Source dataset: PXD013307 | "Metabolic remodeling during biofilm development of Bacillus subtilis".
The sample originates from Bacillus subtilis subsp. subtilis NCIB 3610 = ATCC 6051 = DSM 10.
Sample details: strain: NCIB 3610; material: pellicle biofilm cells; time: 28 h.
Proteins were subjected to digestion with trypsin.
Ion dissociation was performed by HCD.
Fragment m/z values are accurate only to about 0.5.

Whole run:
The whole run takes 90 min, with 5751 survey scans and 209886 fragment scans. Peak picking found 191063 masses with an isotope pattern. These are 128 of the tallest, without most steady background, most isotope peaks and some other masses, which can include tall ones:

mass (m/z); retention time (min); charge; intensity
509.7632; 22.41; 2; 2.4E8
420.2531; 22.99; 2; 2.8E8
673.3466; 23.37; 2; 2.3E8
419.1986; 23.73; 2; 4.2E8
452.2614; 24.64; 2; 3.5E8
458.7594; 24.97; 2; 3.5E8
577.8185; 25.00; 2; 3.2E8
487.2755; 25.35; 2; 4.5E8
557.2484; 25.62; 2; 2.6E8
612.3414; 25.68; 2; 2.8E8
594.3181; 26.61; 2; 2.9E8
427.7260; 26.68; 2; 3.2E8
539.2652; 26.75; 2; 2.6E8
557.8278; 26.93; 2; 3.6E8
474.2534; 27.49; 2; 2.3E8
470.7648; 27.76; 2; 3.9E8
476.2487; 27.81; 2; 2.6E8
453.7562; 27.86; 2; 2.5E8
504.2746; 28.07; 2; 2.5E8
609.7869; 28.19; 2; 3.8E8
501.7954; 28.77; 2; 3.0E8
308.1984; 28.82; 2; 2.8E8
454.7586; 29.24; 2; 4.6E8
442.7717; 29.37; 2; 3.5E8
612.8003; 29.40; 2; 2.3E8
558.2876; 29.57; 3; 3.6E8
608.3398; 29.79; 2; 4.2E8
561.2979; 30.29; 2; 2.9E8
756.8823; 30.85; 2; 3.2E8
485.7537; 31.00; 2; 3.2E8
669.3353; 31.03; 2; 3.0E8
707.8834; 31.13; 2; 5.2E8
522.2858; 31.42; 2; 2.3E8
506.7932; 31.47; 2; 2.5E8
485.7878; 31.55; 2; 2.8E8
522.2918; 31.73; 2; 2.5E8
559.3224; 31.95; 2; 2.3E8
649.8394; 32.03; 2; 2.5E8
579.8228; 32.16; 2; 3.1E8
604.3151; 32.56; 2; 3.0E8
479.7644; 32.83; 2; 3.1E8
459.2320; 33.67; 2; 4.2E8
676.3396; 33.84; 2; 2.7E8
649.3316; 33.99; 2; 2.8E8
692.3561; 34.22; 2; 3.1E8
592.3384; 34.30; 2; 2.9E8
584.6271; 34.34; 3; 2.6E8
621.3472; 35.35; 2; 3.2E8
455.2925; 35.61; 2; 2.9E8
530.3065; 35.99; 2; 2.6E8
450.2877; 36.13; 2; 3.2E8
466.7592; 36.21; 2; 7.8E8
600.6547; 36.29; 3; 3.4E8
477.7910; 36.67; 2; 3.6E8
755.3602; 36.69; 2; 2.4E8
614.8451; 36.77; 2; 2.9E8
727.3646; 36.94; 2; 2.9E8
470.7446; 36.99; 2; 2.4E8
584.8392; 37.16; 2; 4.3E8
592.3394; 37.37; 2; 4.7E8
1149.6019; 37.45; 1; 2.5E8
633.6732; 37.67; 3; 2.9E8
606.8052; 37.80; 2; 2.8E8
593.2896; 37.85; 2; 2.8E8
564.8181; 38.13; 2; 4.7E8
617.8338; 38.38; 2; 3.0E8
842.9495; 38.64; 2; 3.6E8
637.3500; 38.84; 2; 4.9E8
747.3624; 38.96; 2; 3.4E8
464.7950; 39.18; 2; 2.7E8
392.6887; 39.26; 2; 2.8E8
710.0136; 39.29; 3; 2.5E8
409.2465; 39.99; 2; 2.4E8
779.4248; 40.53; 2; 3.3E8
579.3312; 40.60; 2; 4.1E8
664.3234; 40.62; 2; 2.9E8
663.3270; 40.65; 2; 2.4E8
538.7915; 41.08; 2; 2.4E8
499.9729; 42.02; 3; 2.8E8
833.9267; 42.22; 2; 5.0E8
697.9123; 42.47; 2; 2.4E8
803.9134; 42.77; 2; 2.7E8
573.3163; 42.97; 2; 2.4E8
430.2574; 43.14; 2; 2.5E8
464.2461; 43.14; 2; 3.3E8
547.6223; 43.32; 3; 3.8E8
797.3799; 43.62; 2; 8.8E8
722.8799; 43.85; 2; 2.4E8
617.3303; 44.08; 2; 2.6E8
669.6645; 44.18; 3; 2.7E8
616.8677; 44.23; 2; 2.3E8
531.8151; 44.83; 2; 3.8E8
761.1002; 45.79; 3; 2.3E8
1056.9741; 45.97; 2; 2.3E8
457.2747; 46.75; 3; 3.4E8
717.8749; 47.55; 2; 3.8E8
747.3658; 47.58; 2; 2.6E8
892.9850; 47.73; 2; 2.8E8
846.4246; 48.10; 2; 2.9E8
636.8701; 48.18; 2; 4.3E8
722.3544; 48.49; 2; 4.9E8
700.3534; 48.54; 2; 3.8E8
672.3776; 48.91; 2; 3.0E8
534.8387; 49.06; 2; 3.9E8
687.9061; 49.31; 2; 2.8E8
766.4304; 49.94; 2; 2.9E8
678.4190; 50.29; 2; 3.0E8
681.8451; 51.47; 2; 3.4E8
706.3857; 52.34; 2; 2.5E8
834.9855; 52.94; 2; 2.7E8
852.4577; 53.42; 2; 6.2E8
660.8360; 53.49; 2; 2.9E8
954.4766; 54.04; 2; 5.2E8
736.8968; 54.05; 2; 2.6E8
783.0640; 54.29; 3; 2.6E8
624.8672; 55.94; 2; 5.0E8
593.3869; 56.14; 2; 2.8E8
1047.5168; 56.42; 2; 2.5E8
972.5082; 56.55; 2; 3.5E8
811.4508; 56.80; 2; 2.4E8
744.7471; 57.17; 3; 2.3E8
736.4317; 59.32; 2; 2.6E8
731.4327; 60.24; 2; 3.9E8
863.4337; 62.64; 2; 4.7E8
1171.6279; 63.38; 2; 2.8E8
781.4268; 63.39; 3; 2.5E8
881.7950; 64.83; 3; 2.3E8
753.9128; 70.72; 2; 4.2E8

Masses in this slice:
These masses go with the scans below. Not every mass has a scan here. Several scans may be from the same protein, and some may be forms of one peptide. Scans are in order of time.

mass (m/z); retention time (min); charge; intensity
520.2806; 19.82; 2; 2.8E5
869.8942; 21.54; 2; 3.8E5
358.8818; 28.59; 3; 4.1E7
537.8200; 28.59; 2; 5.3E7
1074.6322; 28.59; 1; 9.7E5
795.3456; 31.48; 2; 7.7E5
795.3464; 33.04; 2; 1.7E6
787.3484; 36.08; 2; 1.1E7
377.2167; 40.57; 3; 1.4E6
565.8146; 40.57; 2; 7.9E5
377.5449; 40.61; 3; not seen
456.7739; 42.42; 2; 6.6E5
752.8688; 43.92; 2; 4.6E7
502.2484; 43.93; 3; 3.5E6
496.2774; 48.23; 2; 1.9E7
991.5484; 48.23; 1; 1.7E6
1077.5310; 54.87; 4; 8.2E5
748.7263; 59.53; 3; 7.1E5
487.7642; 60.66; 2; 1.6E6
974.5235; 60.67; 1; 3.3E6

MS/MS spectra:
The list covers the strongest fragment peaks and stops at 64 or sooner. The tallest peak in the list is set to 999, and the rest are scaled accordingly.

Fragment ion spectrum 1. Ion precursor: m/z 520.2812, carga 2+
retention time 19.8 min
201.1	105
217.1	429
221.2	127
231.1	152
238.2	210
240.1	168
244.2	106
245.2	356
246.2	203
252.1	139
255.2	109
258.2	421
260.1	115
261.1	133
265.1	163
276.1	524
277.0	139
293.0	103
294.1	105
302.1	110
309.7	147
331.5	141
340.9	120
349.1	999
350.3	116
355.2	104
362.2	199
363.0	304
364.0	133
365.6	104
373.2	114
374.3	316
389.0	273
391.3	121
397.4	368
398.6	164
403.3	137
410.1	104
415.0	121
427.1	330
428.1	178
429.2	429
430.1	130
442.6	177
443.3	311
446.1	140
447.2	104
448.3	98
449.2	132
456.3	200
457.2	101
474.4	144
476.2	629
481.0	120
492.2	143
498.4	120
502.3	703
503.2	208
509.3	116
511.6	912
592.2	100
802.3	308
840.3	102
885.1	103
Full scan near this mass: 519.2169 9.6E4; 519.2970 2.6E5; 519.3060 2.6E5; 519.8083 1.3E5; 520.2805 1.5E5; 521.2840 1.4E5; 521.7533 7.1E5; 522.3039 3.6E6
Candidate peptides: unidentified

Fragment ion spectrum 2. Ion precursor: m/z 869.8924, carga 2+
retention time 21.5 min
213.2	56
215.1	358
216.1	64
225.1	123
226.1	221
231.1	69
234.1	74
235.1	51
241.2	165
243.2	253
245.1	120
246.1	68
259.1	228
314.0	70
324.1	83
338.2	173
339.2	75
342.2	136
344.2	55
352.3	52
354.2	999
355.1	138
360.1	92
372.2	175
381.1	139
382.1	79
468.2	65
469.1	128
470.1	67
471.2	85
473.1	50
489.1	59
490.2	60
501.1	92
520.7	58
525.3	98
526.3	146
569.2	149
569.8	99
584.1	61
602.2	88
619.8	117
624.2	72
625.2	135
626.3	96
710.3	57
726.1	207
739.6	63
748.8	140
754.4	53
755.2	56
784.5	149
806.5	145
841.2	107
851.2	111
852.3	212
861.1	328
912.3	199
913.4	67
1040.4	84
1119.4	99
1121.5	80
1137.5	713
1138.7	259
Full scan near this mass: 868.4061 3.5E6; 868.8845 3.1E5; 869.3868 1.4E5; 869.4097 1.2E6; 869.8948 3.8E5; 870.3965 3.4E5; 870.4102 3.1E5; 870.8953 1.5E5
Candidate peptides: unknown

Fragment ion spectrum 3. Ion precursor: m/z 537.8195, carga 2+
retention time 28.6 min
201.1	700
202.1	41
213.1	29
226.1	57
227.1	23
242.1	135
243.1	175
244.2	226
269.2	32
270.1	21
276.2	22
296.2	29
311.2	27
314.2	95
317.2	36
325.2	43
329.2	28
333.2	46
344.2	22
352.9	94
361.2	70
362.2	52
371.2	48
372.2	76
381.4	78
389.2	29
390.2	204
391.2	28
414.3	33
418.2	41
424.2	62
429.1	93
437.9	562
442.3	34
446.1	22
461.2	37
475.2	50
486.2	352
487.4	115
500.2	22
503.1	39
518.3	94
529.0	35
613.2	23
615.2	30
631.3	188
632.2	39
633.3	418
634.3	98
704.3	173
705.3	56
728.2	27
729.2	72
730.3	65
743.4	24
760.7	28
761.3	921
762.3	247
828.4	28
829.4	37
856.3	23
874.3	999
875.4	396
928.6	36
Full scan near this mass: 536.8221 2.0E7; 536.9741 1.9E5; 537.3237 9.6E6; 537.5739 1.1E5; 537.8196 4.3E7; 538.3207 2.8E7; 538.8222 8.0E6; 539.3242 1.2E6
Candidate peptides:
1. TVLGAFGGKPK 0.99
Peak assignments:
201.1	700 b(2)
202.1	41 n/a
213.1	29 n/a
226.1	57 y(2)-18
227.1	23 n/a
242.1	135 n/a
243.1	175 n/a
244.2	226 y(2)
269.2	32 n/a
270.1	21 n/a
276.2	22 n/a
296.2	29 b(3)-18
311.2	27 n/a
314.2	95 b(3)
317.2	36 n/a
325.2	43 n/a
329.2	28 n/a
333.2	46 n/a
344.2	22 n/a
352.9	94 y(7)^2+ or b(4)-18
361.2	70 n/a
362.2	52 n/a
371.2	48 b(4)
372.2	76 y(3)
381.4	78 n/a
389.2	29 n/a
390.2	204 n/a
391.2	28 n/a
414.3	33 n/a
418.2	41 n/a
424.2	62 b(5)-18
429.1	93 y(4)
437.9	562 y(9)^2+
442.3	34 b(5)
446.1	22 n/a
461.2	37 n/a
475.2	50 n/a
486.2	352 y(5)
487.4	115 y(5) isotope
500.2	22 n/a
503.1	39 n/a
518.3	94 n/a
529.0	35 n/a
613.2	23 n/a
615.2	30 n/a
631.3	188 n/a
632.2	39 n/a
633.3	418 y(6)
634.3	98 y(6) isotope
704.3	173 y(7)
705.3	56 y(7) isotope
728.2	27 n/a
729.2	72 n/a
730.3	65 n/a
743.4	24 n/a
760.7	28 n/a
761.3	921 y(8)
762.3	247 y(8) isotope
828.4	28 n/a
829.4	37 n/a
856.3	23 n/a
874.3	999 y(9)
875.4	396 y(9) isotope
928.6	36 b(10)

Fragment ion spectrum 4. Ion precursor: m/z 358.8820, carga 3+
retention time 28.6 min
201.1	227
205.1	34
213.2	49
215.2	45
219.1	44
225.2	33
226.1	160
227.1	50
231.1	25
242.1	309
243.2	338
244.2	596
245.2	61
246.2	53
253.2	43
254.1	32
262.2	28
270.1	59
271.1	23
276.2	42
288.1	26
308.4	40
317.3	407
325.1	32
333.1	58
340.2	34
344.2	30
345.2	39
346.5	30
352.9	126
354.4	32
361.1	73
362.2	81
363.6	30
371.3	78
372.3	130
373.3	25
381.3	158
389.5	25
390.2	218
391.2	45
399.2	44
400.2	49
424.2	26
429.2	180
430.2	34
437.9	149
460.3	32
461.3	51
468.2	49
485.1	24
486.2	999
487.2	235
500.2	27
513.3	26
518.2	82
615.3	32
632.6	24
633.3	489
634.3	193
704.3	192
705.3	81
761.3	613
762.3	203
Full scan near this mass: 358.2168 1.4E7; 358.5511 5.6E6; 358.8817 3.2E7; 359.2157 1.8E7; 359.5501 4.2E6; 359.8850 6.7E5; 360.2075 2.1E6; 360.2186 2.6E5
The same neutral mass as scan 3, at another charge and at about the same time. Shared peaks include that scan's y(2), y(3), y(4), y(5), y(6), y(7), y(8) and y(9)^2+.
Candidate peptides:
1. TVLGAFGGKPK 0.99
Peak assignments:
201.1	227 b(2)
205.1	34 n/a
213.2	49 n/a
215.2	45 n/a
219.1	44 n/a
225.2	33 n/a
226.1	160 y(2)-18
227.1	50 n/a
231.1	25 n/a
242.1	309 n/a
243.2	338 n/a
244.2	596 y(2)
245.2	61 n/a
246.2	53 n/a
253.2	43 n/a
254.1	32 n/a
262.2	28 n/a
270.1	59 n/a
271.1	23 n/a
276.2	42 n/a
288.1	26 n/a
308.4	40 n/a
317.3	407 y(6)^2+
325.1	32 n/a
333.1	58 n/a
340.2	34 n/a
344.2	30 n/a
345.2	39 n/a
346.5	30 n/a
352.9	126 n/a
354.4	32 n/a
361.1	73 n/a
362.2	81 n/a
363.6	30 n/a
371.3	78 n/a
372.3	130 y(3)
373.3	25 y(3) isotope
381.3	158 y(8)^2+
389.5	25 n/a
390.2	218 n/a
391.2	45 n/a
399.2	44 n/a
400.2	49 n/a
424.2	26 n/a
429.2	180 y(4)
430.2	34 y(4) isotope
437.9	149 y(9)^2+
460.3	32 n/a
461.3	51 n/a
468.2	49 n/a
485.1	24 n/a
486.2	999 y(5)
487.2	235 n/a
500.2	27 n/a
513.3	26 n/a
518.2	82 n/a
615.3	32 n/a
632.6	24 n/a
633.3	489 y(6)
634.3	193 y(6) isotope
704.3	192 y(7)
705.3	81 y(7) isotope
761.3	613 y(8)
762.3	203 y(8) isotope

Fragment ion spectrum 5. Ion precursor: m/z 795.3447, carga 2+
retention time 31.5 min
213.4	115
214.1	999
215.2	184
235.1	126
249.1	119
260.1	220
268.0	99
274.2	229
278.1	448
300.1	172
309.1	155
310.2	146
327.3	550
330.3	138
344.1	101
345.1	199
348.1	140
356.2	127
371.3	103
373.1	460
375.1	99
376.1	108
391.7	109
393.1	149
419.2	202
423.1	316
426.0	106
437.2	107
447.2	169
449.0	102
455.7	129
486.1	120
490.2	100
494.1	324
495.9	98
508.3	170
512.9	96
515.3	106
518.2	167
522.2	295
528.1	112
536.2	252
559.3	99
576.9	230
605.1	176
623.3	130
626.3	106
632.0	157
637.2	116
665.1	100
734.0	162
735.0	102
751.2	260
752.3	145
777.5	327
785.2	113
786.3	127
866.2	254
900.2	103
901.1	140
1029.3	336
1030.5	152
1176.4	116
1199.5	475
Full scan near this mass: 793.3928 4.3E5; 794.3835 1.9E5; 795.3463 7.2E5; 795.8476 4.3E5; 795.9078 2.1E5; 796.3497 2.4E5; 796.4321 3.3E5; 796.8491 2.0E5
Candidate peptides:
1. NVISM[Oxidation]YDQETDMK 0.99
Peak assignments:
213.4	115 n/a
214.1	999 b(2)
215.2	184 n/a
235.1	126 n/a
249.1	119 n/a
260.1	220 y(2)-18
268.0	99 n/a
274.2	229 n/a
278.1	448 y(2)
300.1	172 n/a
309.1	155 b(3)-18
310.2	146 n/a
327.3	550 b(3)
330.3	138 n/a
344.1	101 n/a
345.1	199 n/a
348.1	140 n/a
356.2	127 n/a
371.3	103 n/a
373.1	460 n/a
375.1	99 y(3)-18
376.1	108 y(3)-17 or y(6)^2+
391.7	109 n/a
393.1	149 y(3)
419.2	202 n/a
423.1	316 n/a
426.0	106 n/a
437.2	107 n/a
447.2	169 n/a
449.0	102 n/a
455.7	129 n/a
486.1	120 n/a
490.2	100 n/a
494.1	324 y(4)
495.9	98 n/a
508.3	170 n/a
512.9	96 n/a
515.3	106 y(8)^2+
518.2	167 n/a
522.2	295 n/a
528.1	112 n/a
536.2	252 n/a
559.3	99 n/a
576.9	230 n/a
605.1	176 y(5)-18
623.3	130 y(5)
626.3	106 n/a
632.0	157 n/a
637.2	116 n/a
665.1	100 n/a
734.0	162 n/a
735.0	102 n/a
751.2	260 y(6)
752.3	145 y(6) isotope
777.5	327 n/a
785.2	113 n/a
786.3	127 precursor-18^2+
866.2	254 y(7)
900.2	103 n/a
901.1	140 n/a
1029.3	336 y(8)
1030.5	152 y(8) isotope
1176.4	116 y(9)
1199.5	475 n/a

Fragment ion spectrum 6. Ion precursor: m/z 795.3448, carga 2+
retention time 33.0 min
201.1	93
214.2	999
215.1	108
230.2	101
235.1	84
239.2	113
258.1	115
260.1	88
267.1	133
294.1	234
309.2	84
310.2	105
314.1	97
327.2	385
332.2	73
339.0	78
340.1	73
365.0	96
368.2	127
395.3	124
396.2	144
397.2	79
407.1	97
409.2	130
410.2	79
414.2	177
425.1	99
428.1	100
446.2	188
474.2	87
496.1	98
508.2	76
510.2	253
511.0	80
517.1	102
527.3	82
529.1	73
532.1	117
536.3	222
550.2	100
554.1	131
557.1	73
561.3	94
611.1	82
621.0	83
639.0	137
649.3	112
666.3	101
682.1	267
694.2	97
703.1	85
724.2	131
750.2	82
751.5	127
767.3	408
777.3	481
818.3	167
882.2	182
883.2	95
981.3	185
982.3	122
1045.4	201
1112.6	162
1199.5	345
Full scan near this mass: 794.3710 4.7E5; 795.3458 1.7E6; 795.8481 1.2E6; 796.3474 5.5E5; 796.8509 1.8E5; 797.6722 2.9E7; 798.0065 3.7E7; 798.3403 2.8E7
Candidate peptides:
1. NVISMYDQETDM[Oxidation]K 0.99
Peak assignments:
201.1	93 n/a
214.2	999 b(2)
215.1	108 n/a
230.2	101 n/a
235.1	84 n/a
239.2	113 n/a
258.1	115 n/a
260.1	88 n/a
267.1	133 n/a
294.1	234 y(2)
309.2	84 b(3)-18
310.2	105 b(3)-17
314.1	97 n/a
327.2	385 b(3)
332.2	73 n/a
339.0	78 n/a
340.1	73 n/a
365.0	96 n/a
368.2	127 n/a
395.3	124 n/a
396.2	144 b(4)-18
397.2	79 n/a
407.1	97 n/a
409.2	130 y(3)
410.2	79 n/a
414.2	177 b(4)
425.1	99 n/a
428.1	100 n/a
446.2	188 n/a
474.2	87 n/a
496.1	98 n/a
508.2	76 n/a
510.2	253 y(4)
511.0	80 y(4) isotope
517.1	102 n/a
527.3	82 b(5)-18
529.1	73 n/a
532.1	117 n/a
536.3	222 n/a
550.2	100 n/a
554.1	131 n/a
557.1	73 n/a
561.3	94 n/a
611.1	82 n/a
621.0	83 n/a
639.0	137 n/a
649.3	112 n/a
666.3	101 n/a
682.1	267 n/a
694.2	97 n/a
703.1	85 n/a
724.2	131 n/a
750.2	82 n/a
751.5	127 n/a
767.3	408 y(6)
777.3	481 n/a
818.3	167 n/a
882.2	182 y(7)
883.2	95 y(7) isotope
981.3	185 n/a
982.3	122 n/a
1045.4	201 y(8)
1112.6	162 n/a
1199.5	345 n/a

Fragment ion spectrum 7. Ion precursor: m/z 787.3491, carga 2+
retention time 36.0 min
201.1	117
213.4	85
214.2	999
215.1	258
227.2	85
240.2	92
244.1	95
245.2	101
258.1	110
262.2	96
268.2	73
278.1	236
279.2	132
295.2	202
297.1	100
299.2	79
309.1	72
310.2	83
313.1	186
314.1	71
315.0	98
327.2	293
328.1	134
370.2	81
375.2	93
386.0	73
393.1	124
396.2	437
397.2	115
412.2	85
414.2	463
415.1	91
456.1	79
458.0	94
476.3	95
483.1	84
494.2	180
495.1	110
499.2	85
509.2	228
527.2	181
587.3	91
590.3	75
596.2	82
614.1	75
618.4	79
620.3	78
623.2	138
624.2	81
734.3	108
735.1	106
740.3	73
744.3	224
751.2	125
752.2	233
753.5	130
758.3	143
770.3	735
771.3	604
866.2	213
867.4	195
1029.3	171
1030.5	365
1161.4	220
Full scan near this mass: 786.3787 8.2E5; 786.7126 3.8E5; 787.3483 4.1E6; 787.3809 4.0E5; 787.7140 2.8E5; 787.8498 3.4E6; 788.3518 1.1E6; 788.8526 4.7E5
Relative to scan 5, the neutral mass is about 15.99 Da lighter. The peaks in common include scan 5's b(3), y(2), y(3), y(4), y(5), y(6), y(7) and y(8).
Candidate peptides:
1. NVISMYDQETDMK 0.99
Peak assignments:
201.1	117 n/a
213.4	85 n/a
214.2	999 b(2)
215.1	258 n/a
227.2	85 n/a
240.2	92 n/a
244.1	95 n/a
245.2	101 n/a
258.1	110 n/a
262.2	96 n/a
268.2	73 n/a
278.1	236 y(2)
279.2	132 n/a
295.2	202 n/a
297.1	100 n/a
299.2	79 a(3)
309.1	72 b(3)-18
310.2	83 b(3)-17
313.1	186 n/a
314.1	71 n/a
315.0	98 n/a
327.2	293 b(3)
328.1	134 n/a
370.2	81 n/a
375.2	93 n/a
386.0	73 n/a
393.1	124 y(3)
396.2	437 b(4)-18
397.2	115 n/a
412.2	85 n/a
414.2	463 b(4)
415.1	91 b(4) isotope
456.1	79 n/a
458.0	94 n/a
476.3	95 n/a
483.1	84 n/a
494.2	180 y(4)
495.1	110 n/a
499.2	85 n/a
509.2	228 n/a
527.2	181 b(5)-18
587.3	91 n/a
590.3	75 n/a
596.2	82 n/a
614.1	75 n/a
618.4	79 n/a
620.3	78 n/a
623.2	138 y(5)
624.2	81 n/a
734.3	108 y(6)-17
735.1	106 n/a
740.3	73 n/a
744.3	224 n/a
751.2	125 y(6)
752.2	233 n/a
753.5	130 n/a
758.3	143 n/a
770.3	735 n/a
771.3	604 n/a
866.2	213 y(7)
867.4	195 n/a
1029.3	171 y(8)
1030.5	365 n/a
1161.4	220 n/a

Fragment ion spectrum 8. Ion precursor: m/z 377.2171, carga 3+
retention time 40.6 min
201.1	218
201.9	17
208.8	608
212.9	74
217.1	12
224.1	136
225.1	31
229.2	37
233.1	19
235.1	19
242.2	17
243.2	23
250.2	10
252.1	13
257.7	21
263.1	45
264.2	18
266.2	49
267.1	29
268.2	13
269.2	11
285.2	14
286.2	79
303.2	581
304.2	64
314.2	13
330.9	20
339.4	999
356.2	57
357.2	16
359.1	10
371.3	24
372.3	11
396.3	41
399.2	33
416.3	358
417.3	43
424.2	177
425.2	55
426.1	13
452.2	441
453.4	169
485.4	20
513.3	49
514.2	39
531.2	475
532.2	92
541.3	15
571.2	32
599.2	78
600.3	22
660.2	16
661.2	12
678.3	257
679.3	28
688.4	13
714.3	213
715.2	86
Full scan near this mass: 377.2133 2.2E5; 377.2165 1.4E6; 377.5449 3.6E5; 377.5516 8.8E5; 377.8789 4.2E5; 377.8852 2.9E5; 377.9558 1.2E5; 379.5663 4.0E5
Candidate peptides:
1. QID[Dehydrated]IFDIKR 0.85
Peak assignments:
201.1	218 n/a
201.9	17 n/a
208.8	608 y(3)^2+
212.9	74 n/a
217.1	12 n/a
224.1	136 b(2)-18
225.1	31 n/a
229.2	37 n/a
233.1	19 n/a
235.1	19 n/a
242.2	17 n/a
243.2	23 n/a
250.2	10 n/a
252.1	13 n/a
257.7	21 n/a
263.1	45 n/a
264.2	18 n/a
266.2	49 y(4)^2+
267.1	29 n/a
268.2	13 n/a
269.2	11 n/a
285.2	14 n/a
286.2	79 n/a
303.2	581 y(2)
304.2	64 n/a
314.2	13 n/a
330.9	20 n/a
339.4	999 y(5)^2+
356.2	57 n/a
357.2	16 n/a
359.1	10 n/a
371.3	24 n/a
372.3	11 n/a
396.3	41 y(6)^2+
399.2	33 y(3)-17
416.3	358 y(3)
417.3	43 y(3) isotope
424.2	177 a(4)
425.2	55 n/a
426.1	13 n/a
452.2	441 b(4)
453.4	169 b(4) isotope
485.4	20 n/a
513.3	49 y(4)-18
514.2	39 n/a
531.2	475 y(4)
532.2	92 y(4) isotope
541.3	15 n/a
571.2	32 n/a
599.2	78 b(5)
600.3	22 b(5) isotope
660.2	16 n/a
661.2	12 n/a
678.3	257 y(5)
679.3	28 y(5) isotope
688.4	13 n/a
714.3	213 b(6)
715.2	86 b(6) isotope

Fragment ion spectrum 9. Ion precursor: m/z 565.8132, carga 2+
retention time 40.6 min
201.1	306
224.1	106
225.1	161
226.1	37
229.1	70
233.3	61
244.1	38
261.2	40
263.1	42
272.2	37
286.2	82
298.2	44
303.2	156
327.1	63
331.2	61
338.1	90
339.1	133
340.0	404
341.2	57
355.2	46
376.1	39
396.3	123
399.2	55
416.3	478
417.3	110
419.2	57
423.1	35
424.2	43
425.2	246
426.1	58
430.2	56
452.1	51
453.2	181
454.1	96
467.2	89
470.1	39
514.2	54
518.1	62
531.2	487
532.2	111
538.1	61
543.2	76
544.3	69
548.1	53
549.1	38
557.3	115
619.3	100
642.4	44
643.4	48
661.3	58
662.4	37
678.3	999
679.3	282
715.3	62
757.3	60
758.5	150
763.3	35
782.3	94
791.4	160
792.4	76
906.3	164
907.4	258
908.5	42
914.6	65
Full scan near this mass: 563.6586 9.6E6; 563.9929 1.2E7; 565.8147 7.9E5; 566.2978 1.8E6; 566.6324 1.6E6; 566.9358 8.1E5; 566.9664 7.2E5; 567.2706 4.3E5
Against scan 8, this peptide measures about 0.98 Da heavier. Shared peaks include scan 8's y(2), y(3), y(4), y(5) and y(6)^2+.
Candidate peptides:
1. [Gln->pyro-Glu]-QIDIFDIKR 0.99
Peak assignments:
201.1	306 n/a
224.1	106 n/a
225.1	161 b(2)
226.1	37 n/a
229.1	70 n/a
233.3	61 n/a
244.1	38 n/a
261.2	40 n/a
263.1	42 n/a
272.2	37 n/a
286.2	82 y(2)-17
298.2	44 n/a
303.2	156 y(2)
327.1	63 n/a
331.2	61 n/a
338.1	90 n/a
339.1	133 n/a
340.0	404 b(3)
341.2	57 n/a
355.2	46 n/a
376.1	39 n/a
396.3	123 y(6)^2+
399.2	55 y(3)-17
416.3	478 y(3)
417.3	110 y(3) isotope
419.2	57 n/a
423.1	35 n/a
424.2	43 n/a
425.2	246 a(4)
426.1	58 n/a
430.2	56 n/a
452.1	51 n/a
453.2	181 b(4)
454.1	96 n/a
467.2	89 n/a
470.1	39 n/a
514.2	54 y(4)-17
518.1	62 n/a
531.2	487 y(4)
532.2	111 y(4) isotope
538.1	61 n/a
543.2	76 n/a
544.3	69 n/a
548.1	53 n/a
549.1	38 n/a
557.3	115 n/a
619.3	100 n/a
642.4	44 n/a
643.4	48 n/a
661.3	58 y(5)-17
662.4	37 n/a
678.3	999 y(5)
679.3	282 y(5) isotope
715.3	62 b(6)
757.3	60 n/a
758.5	150 n/a
763.3	35 n/a
782.3	94 n/a
791.4	160 y(6)
792.4	76 y(6) isotope
906.3	164 y(7)
907.4	258 n/a
908.5	42 n/a
914.6	65 n/a

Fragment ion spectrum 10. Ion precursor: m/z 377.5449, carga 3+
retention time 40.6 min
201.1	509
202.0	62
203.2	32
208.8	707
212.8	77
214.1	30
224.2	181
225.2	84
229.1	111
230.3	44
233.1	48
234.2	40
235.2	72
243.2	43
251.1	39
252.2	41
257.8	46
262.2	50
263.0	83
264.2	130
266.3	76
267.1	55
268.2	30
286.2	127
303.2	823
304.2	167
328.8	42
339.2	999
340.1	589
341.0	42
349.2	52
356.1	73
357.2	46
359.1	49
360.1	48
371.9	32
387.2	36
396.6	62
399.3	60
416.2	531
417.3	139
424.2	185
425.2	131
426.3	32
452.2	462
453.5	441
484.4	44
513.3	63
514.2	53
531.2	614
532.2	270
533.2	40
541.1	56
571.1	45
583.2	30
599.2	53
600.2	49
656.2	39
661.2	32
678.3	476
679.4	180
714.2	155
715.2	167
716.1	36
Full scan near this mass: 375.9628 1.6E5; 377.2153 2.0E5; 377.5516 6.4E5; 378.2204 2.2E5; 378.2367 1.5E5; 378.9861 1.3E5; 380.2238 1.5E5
The same neutral mass as scan 9, in a different charge state and at about the same time. Shared peaks include scan 9's b(6), y(2), y(3), y(4) and y(5).
Candidate peptides:
1. [Gln->pyro-Glu]-QIDIFDIKR 0.99
Peak assignments:
201.1	509 n/a
202.0	62 n/a
203.2	32 n/a
208.8	707 y(3)^2+
212.8	77 n/a
214.1	30 n/a
224.2	181 n/a
225.2	84 n/a
229.1	111 n/a
230.3	44 n/a
233.1	48 n/a
234.2	40 n/a
235.2	72 n/a
243.2	43 n/a
251.1	39 n/a
252.2	41 n/a
257.8	46 n/a
262.2	50 n/a
263.0	83 n/a
264.2	130 n/a
266.3	76 n/a
267.1	55 n/a
268.2	30 n/a
286.2	127 y(2)-17
303.2	823 y(2)
304.2	167 n/a
328.8	42 n/a
339.2	999 n/a
340.1	589 n/a
341.0	42 n/a
349.2	52 n/a
356.1	73 n/a
357.2	46 n/a
359.1	49 n/a
360.1	48 n/a
371.9	32 n/a
387.2	36 n/a
396.6	62 n/a
399.3	60 n/a
416.2	531 y(3)
417.3	139 y(3) isotope
424.2	185 n/a
425.2	131 n/a
426.3	32 n/a
452.2	462 n/a
453.5	441 n/a
484.4	44 n/a
513.3	63 n/a
514.2	53 n/a
531.2	614 y(4)
532.2	270 y(4) isotope
533.2	40 n/a
541.1	56 n/a
571.1	45 n/a
583.2	30 n/a
599.2	53 n/a
600.2	49 n/a
656.2	39 n/a
661.2	32 n/a
678.3	476 y(5)
679.4	180 y(5) isotope
714.2	155 n/a
715.2	167 b(6)
716.1	36 b(6) isotope

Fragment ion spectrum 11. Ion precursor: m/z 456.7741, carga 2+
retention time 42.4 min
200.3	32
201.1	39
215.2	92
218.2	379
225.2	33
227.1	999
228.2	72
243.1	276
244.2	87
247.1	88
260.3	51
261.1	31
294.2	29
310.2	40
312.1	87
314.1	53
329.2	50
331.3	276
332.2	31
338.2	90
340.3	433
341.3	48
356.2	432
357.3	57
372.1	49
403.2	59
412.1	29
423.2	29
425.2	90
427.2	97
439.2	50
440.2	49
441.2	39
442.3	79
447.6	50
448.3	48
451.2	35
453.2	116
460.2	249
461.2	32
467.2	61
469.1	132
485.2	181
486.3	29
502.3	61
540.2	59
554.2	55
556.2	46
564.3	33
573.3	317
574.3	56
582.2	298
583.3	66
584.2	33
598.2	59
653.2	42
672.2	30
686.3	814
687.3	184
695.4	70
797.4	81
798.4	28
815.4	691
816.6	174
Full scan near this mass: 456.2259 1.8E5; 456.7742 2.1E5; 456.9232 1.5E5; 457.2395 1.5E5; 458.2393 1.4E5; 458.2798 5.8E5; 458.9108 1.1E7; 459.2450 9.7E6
Candidate peptides:
1. PELAIELK 0.70
Peak assignments:
200.3	32 n/a
201.1	39 n/a
215.2	92 n/a
218.2	379 n/a
225.2	33 n/a
227.1	999 b(2)
228.2	72 n/a
243.1	276 n/a
244.2	87 n/a
247.1	88 n/a
260.3	51 y(2)
261.1	31 n/a
294.2	29 n/a
310.2	40 n/a
312.1	87 a(3)
314.1	53 n/a
329.2	50 n/a
331.3	276 n/a
332.2	31 n/a
338.2	90 n/a
340.3	433 b(3)
341.3	48 n/a
356.2	432 n/a
357.3	57 n/a
372.1	49 y(3)-17
403.2	59 n/a
412.1	29 n/a
423.2	29 n/a
425.2	90 n/a
427.2	97 n/a
439.2	50 n/a
440.2	49 n/a
441.2	39 n/a
442.3	79 n/a
447.6	50 n/a
448.3	48 n/a
451.2	35 n/a
453.2	116 n/a
460.2	249 n/a
461.2	32 n/a
467.2	61 n/a
469.1	132 n/a
485.2	181 y(4)-17
486.3	29 y(4)-17 isotope
502.3	61 y(4)
540.2	59 n/a
554.2	55 n/a
556.2	46 n/a
564.3	33 n/a
573.3	317 y(5)
574.3	56 y(5) isotope
582.2	298 n/a
583.3	66 n/a
584.2	33 n/a
598.2	59 n/a
653.2	42 b(6)
672.2	30 n/a
686.3	814 y(6)
687.3	184 y(6) isotope
695.4	70 n/a
797.4	81 y(7)-18
798.4	28 n/a
815.4	691 y(7)
816.6	174 y(7) isotope

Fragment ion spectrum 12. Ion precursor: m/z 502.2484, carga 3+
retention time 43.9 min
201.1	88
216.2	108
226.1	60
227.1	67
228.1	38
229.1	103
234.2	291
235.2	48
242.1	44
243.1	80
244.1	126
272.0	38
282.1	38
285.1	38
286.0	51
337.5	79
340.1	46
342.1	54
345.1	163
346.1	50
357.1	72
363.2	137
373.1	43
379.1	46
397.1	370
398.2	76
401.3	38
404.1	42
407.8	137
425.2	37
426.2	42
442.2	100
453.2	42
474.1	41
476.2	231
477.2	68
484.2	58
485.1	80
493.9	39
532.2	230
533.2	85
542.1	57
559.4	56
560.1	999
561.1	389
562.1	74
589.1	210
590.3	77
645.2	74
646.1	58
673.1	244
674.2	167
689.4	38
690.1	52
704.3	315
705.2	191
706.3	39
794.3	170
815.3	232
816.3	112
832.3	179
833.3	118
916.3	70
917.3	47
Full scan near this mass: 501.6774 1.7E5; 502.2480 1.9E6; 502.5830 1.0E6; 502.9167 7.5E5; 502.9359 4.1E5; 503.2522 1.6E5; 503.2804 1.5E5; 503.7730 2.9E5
Candidate peptides:
1. HGSDYLQDLLESK 0.99
Peak assignments:
201.1	88 n/a
216.2	108 y(2)-18
226.1	60 n/a
227.1	67 n/a
228.1	38 n/a
229.1	103 n/a
234.2	291 y(2)
235.2	48 n/a
242.1	44 n/a
243.1	80 n/a
244.1	126 n/a
272.0	38 n/a
282.1	38 b(3)
285.1	38 n/a
286.0	51 n/a
337.5	79 n/a
340.1	46 n/a
342.1	54 n/a
345.1	163 y(3)-18
346.1	50 n/a
357.1	72 n/a
363.2	137 y(3)
373.1	43 n/a
379.1	46 b(4)-18
397.1	370 b(4)
398.2	76 b(4) isotope
401.3	38 b(7)^2+
404.1	42 n/a
407.8	137 y(7)-18^2+
425.2	37 n/a
426.2	42 n/a
442.2	100 n/a
453.2	42 n/a
474.1	41 n/a
476.2	231 y(4)
477.2	68 y(4) isotope
484.2	58 n/a
485.1	80 n/a
493.9	39 n/a
532.2	230 a(5)
533.2	85 n/a
542.1	57 b(5)-18
559.4	56 n/a
560.1	999 b(5)
561.1	389 b(5) isotope
562.1	74 n/a
589.1	210 y(5)
590.3	77 n/a
645.2	74 n/a
646.1	58 n/a
673.1	244 b(6)
674.2	167 n/a
689.4	38 n/a
690.1	52 n/a
704.3	315 y(6)
705.2	191 n/a
706.3	39 n/a
794.3	170 n/a
815.3	232 y(7)-17
816.3	112 y(7)-17 isotope
832.3	179 y(7)
833.3	118 y(7) isotope
916.3	70 b(8)
917.3	47 b(8) isotope

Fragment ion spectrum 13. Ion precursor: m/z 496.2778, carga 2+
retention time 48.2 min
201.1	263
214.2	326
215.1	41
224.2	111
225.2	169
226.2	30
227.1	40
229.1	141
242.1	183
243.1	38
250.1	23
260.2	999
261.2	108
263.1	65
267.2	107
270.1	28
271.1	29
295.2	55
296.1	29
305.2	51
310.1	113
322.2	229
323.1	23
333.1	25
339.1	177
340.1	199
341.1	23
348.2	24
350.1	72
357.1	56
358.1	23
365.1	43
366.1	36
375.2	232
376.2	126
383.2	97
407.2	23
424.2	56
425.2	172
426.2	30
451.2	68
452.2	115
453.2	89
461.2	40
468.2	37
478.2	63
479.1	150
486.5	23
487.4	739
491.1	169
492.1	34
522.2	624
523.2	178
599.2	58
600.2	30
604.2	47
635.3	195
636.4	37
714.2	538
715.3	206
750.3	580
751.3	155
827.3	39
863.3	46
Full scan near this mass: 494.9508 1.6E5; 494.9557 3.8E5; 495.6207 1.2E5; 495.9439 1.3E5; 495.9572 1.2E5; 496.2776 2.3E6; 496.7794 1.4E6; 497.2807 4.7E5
Candidate peptides:
1. QIDIFDIK 0.99
Peak assignments:
201.1	263 n/a
214.2	326 a(2)
215.1	41 n/a
224.2	111 b(2)-18
225.2	169 b(2)-17
226.2	30 n/a
227.1	40 n/a
229.1	141 n/a
242.1	183 b(2)
243.1	38 n/a
250.1	23 n/a
260.2	999 y(2)
261.2	108 n/a
263.1	65 n/a
267.2	107 n/a
270.1	28 n/a
271.1	29 n/a
295.2	55 n/a
296.1	29 n/a
305.2	51 n/a
310.1	113 n/a
322.2	229 n/a
323.1	23 n/a
333.1	25 n/a
339.1	177 b(3)-18
340.1	199 b(3)-17
341.1	23 n/a
348.2	24 n/a
350.1	72 n/a
357.1	56 b(3)
358.1	23 n/a
365.1	43 n/a
366.1	36 n/a
375.2	232 y(3)
376.2	126 n/a
383.2	97 n/a
407.2	23 n/a
424.2	56 n/a
425.2	172 n/a
426.2	30 n/a
451.2	68 n/a
452.2	115 b(4)-18
453.2	89 n/a
461.2	40 n/a
468.2	37 n/a
478.2	63 n/a
479.1	150 n/a
486.5	23 n/a
487.4	739 precursor-18^2+
491.1	169 n/a
492.1	34 n/a
522.2	624 y(4)
523.2	178 y(4) isotope
599.2	58 b(5)-18
600.2	30 n/a
604.2	47 n/a
635.3	195 y(5)
636.4	37 y(5) isotope
714.2	538 b(6)-18
715.3	206 n/a
750.3	580 y(6)
751.3	155 y(6) isotope
827.3	39 b(7)-18
863.3	46 n/a

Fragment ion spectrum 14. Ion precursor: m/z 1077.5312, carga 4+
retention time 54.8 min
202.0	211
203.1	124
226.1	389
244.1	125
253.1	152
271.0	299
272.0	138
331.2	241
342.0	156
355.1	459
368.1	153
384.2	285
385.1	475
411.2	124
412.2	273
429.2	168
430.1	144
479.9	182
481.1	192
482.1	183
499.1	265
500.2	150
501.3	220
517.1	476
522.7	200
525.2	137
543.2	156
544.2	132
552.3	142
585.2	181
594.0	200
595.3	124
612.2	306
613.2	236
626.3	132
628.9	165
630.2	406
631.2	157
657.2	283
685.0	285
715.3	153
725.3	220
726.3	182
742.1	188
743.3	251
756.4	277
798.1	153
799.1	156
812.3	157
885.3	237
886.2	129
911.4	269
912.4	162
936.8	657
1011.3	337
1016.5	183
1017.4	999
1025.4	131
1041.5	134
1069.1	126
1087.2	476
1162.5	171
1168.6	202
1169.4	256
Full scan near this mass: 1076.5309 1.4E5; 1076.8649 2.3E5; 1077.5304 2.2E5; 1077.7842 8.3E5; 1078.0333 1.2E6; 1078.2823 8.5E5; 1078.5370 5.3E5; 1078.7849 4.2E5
Candidate peptides:
1. NSSIDILSVSDQPQEGITSYSTLGLSDHSINYEVNGTPLR 0.90
Peak assignments:
202.0	211 b(2)
203.1	124 n/a
226.1	389 n/a
244.1	125 n/a
253.1	152 n/a
271.0	299 b(3)-18 or y(2)-17
272.0	138 n/a
331.2	241 n/a
342.0	156 n/a
355.1	459 n/a
368.1	153 y(3)-17
384.2	285 n/a
385.1	475 y(3)
411.2	124 n/a
412.2	273 n/a
429.2	168 n/a
430.1	144 n/a
479.9	182 n/a
481.1	192 n/a
482.1	183 n/a
499.1	265 b(5)-18
500.2	150 n/a
501.3	220 n/a
517.1	476 b(5)
522.7	200 n/a
525.2	137 y(5)-18
543.2	156 y(5)
544.2	132 n/a
552.3	142 n/a
585.2	181 n/a
594.0	200 n/a
595.3	124 n/a
612.2	306 b(6)-18
613.2	236 n/a
626.3	132 n/a
628.9	165 n/a
630.2	406 b(6)
631.2	157 b(6) isotope
657.2	283 y(6)
685.0	285 n/a
715.3	153 a(7)
725.3	220 b(7)-18 or y(20)^3+
726.3	182 n/a
742.1	188 n/a
743.3	251 b(7)
756.4	277 y(7)
798.1	153 n/a
799.1	156 n/a
812.3	157 b(8)-18
885.3	237 y(8)
886.2	129 y(8) isotope
911.4	269 b(9)-18
912.4	162 n/a
936.8	657 n/a
1011.3	337 n/a
1016.5	183 b(10)
1017.4	999 n/a
1025.4	131 n/a
1041.5	134 n/a
1069.1	126 n/a
1087.2	476 y(20)^2+
1162.5	171 y(10)
1168.6	202 y(21)^2+
1169.4	256 n/a

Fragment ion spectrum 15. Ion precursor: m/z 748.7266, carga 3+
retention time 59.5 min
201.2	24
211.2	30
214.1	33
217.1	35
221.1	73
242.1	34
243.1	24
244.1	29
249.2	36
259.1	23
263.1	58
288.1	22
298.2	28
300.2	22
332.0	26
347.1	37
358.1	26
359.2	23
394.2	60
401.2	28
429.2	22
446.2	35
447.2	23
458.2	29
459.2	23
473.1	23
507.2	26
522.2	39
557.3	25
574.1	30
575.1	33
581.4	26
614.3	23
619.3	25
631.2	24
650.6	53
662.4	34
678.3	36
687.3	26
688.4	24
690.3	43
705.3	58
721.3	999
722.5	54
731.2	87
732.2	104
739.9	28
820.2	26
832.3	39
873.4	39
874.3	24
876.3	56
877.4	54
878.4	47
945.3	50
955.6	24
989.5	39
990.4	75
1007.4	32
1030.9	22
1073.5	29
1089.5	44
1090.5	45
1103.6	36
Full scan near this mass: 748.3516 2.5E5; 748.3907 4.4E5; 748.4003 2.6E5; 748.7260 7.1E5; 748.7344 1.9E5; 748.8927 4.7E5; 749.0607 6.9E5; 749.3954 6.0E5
Candidate peptides:
1. NVTWLM[Oxidation]ALPISEGELQVAEK 0.90
Peak assignments:
201.2	24 n/a
211.2	30 n/a
214.1	33 b(2)
217.1	35 n/a
221.1	73 n/a
242.1	34 n/a
243.1	24 n/a
244.1	29 n/a
249.2	36 n/a
259.1	23 n/a
263.1	58 n/a
288.1	22 n/a
298.2	28 n/a
300.2	22 n/a
332.0	26 n/a
347.1	37 y(3)
358.1	26 n/a
359.2	23 n/a
394.2	60 n/a
401.2	28 n/a
429.2	22 y(4)-17
446.2	35 y(4)
447.2	23 n/a
458.2	29 n/a
459.2	23 n/a
473.1	23 n/a
507.2	26 n/a
522.2	39 n/a
557.3	25 y(5)-17
574.1	30 y(5)
575.1	33 n/a
581.4	26 n/a
614.3	23 b(5)
619.3	25 n/a
631.2	24 n/a
650.6	53 n/a
662.4	34 n/a
678.3	36 n/a
687.3	26 y(6)
688.4	24 n/a
690.3	43 n/a
705.3	58 n/a
721.3	999 n/a
722.5	54 n/a
731.2	87 n/a
732.2	104 n/a
739.9	28 n/a
820.2	26 n/a
832.3	39 b(7)
873.4	39 y(8)
874.3	24 y(8) isotope
876.3	56 n/a
877.4	54 n/a
878.4	47 n/a
945.3	50 b(8)
955.6	24 n/a
989.5	39 n/a
990.4	75 n/a
1007.4	32 n/a
1030.9	22 n/a
1073.5	29 n/a
1089.5	44 y(10)
1090.5	45 n/a
1103.6	36 n/a

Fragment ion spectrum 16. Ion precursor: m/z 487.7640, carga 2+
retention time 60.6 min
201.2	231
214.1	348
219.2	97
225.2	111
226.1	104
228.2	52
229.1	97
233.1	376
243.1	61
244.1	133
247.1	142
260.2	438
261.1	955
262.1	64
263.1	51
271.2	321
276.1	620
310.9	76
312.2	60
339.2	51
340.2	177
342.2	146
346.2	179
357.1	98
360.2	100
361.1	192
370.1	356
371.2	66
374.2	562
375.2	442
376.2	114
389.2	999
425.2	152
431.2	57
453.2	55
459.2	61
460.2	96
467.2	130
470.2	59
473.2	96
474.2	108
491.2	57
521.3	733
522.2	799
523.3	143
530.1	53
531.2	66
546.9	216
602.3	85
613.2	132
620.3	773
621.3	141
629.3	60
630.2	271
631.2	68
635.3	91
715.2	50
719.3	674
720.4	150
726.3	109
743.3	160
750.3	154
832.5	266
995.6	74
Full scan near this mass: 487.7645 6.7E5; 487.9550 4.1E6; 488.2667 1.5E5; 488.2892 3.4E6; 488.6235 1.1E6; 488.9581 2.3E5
Against scan 13, this peptide measures about 17.03 Da lighter. Recurring here: that scan's y(2), y(3), y(4), y(5) and y(6). Moved by the same mass: scan 13's b(2) to 225.2, b(3) to 340.2.
Candidate peptides:
1. [Gln->pyro-Glu]-QIDIFDIK 0.90
Peak assignments:
201.2	231 n/a
214.1	348 n/a
219.2	97 n/a
225.2	111 b(2)
226.1	104 n/a
228.2	52 n/a
229.1	97 n/a
233.1	376 n/a
243.1	61 y(2)-17
244.1	133 n/a
247.1	142 n/a
260.2	438 y(2)
261.1	955 n/a
262.1	64 n/a
263.1	51 n/a
271.2	321 n/a
276.1	620 n/a
310.9	76 n/a
312.2	60 a(3)
339.2	51 n/a
340.2	177 b(3)
342.2	146 n/a
346.2	179 n/a
357.1	98 y(3)-18
360.2	100 n/a
361.1	192 n/a
370.1	356 n/a
371.2	66 n/a
374.2	562 n/a
375.2	442 y(3)
376.2	114 y(3) isotope
389.2	999 n/a
425.2	152 n/a
431.2	57 n/a
453.2	55 b(4)
459.2	61 n/a
460.2	96 n/a
467.2	130 n/a
470.2	59 n/a
473.2	96 n/a
474.2	108 n/a
491.2	57 n/a
521.3	733 n/a
522.2	799 y(4)
523.3	143 y(4) isotope
530.1	53 n/a
531.2	66 n/a
546.9	216 n/a
602.3	85 n/a
613.2	132 n/a
620.3	773 n/a
621.3	141 n/a
629.3	60 n/a
630.2	271 n/a
631.2	68 n/a
635.3	91 y(5)
715.2	50 b(6)
719.3	674 n/a
720.4	150 n/a
726.3	109 n/a
743.3	160 n/a
750.3	154 y(6)
832.5	266 n/a
995.6	74 n/a

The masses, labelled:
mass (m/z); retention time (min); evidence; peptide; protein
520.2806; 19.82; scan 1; unknown; -
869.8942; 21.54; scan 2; unknown; -
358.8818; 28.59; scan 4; TVLGAFGGKPK; yqcF
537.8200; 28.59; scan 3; TVLGAFGGKPK; yqcF
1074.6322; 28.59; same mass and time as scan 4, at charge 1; TVLGAFGGKPK; yqcF
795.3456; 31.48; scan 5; NVISM[Oxidation]YDQETDMK; yqcF
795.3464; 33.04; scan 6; NVISMYDQETDM[Oxidation]K; yqcF
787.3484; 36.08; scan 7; NVISMYDQETDMK; yqcF
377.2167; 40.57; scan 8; QID[Dehydrated]IFDIKR; yqcF
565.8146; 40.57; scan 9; [Gln->pyro-Glu]-QIDIFDIKR; yqcF
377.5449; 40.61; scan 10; [Gln->pyro-Glu]-QIDIFDIKR; yqcF
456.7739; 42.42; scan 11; PELAIELK (uncertain); -
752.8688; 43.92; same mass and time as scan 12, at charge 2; HGSDYLQDLLESK; yqcF
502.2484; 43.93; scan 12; HGSDYLQDLLESK; yqcF
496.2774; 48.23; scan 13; QIDIFDIK; yqcF
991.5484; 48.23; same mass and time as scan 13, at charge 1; QIDIFDIK; yqcF
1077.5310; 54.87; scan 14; NSSIDILSVSDQPQEGITSYSTLGLSDHSINYEVNGTPLR; yqcF
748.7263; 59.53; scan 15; NVTWLM[Oxidation]ALPISEGELQVAEK; yqcF
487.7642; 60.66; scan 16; [Gln->pyro-Glu]-QIDIFDIK; yqcF
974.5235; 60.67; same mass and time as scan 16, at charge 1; [Gln->pyro-Glu]-QIDIFDIK; yqcF

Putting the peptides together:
- Scans 3, 4, 5, 6, 7, 8, 9, 10, 12, 13, 14, 15 and 16: 7 peptides of Immunity protein YqcF (yqcF, P45941). These scans cover residues 13-23, 33-72, 112-124 and 147-188 of its 192 residues.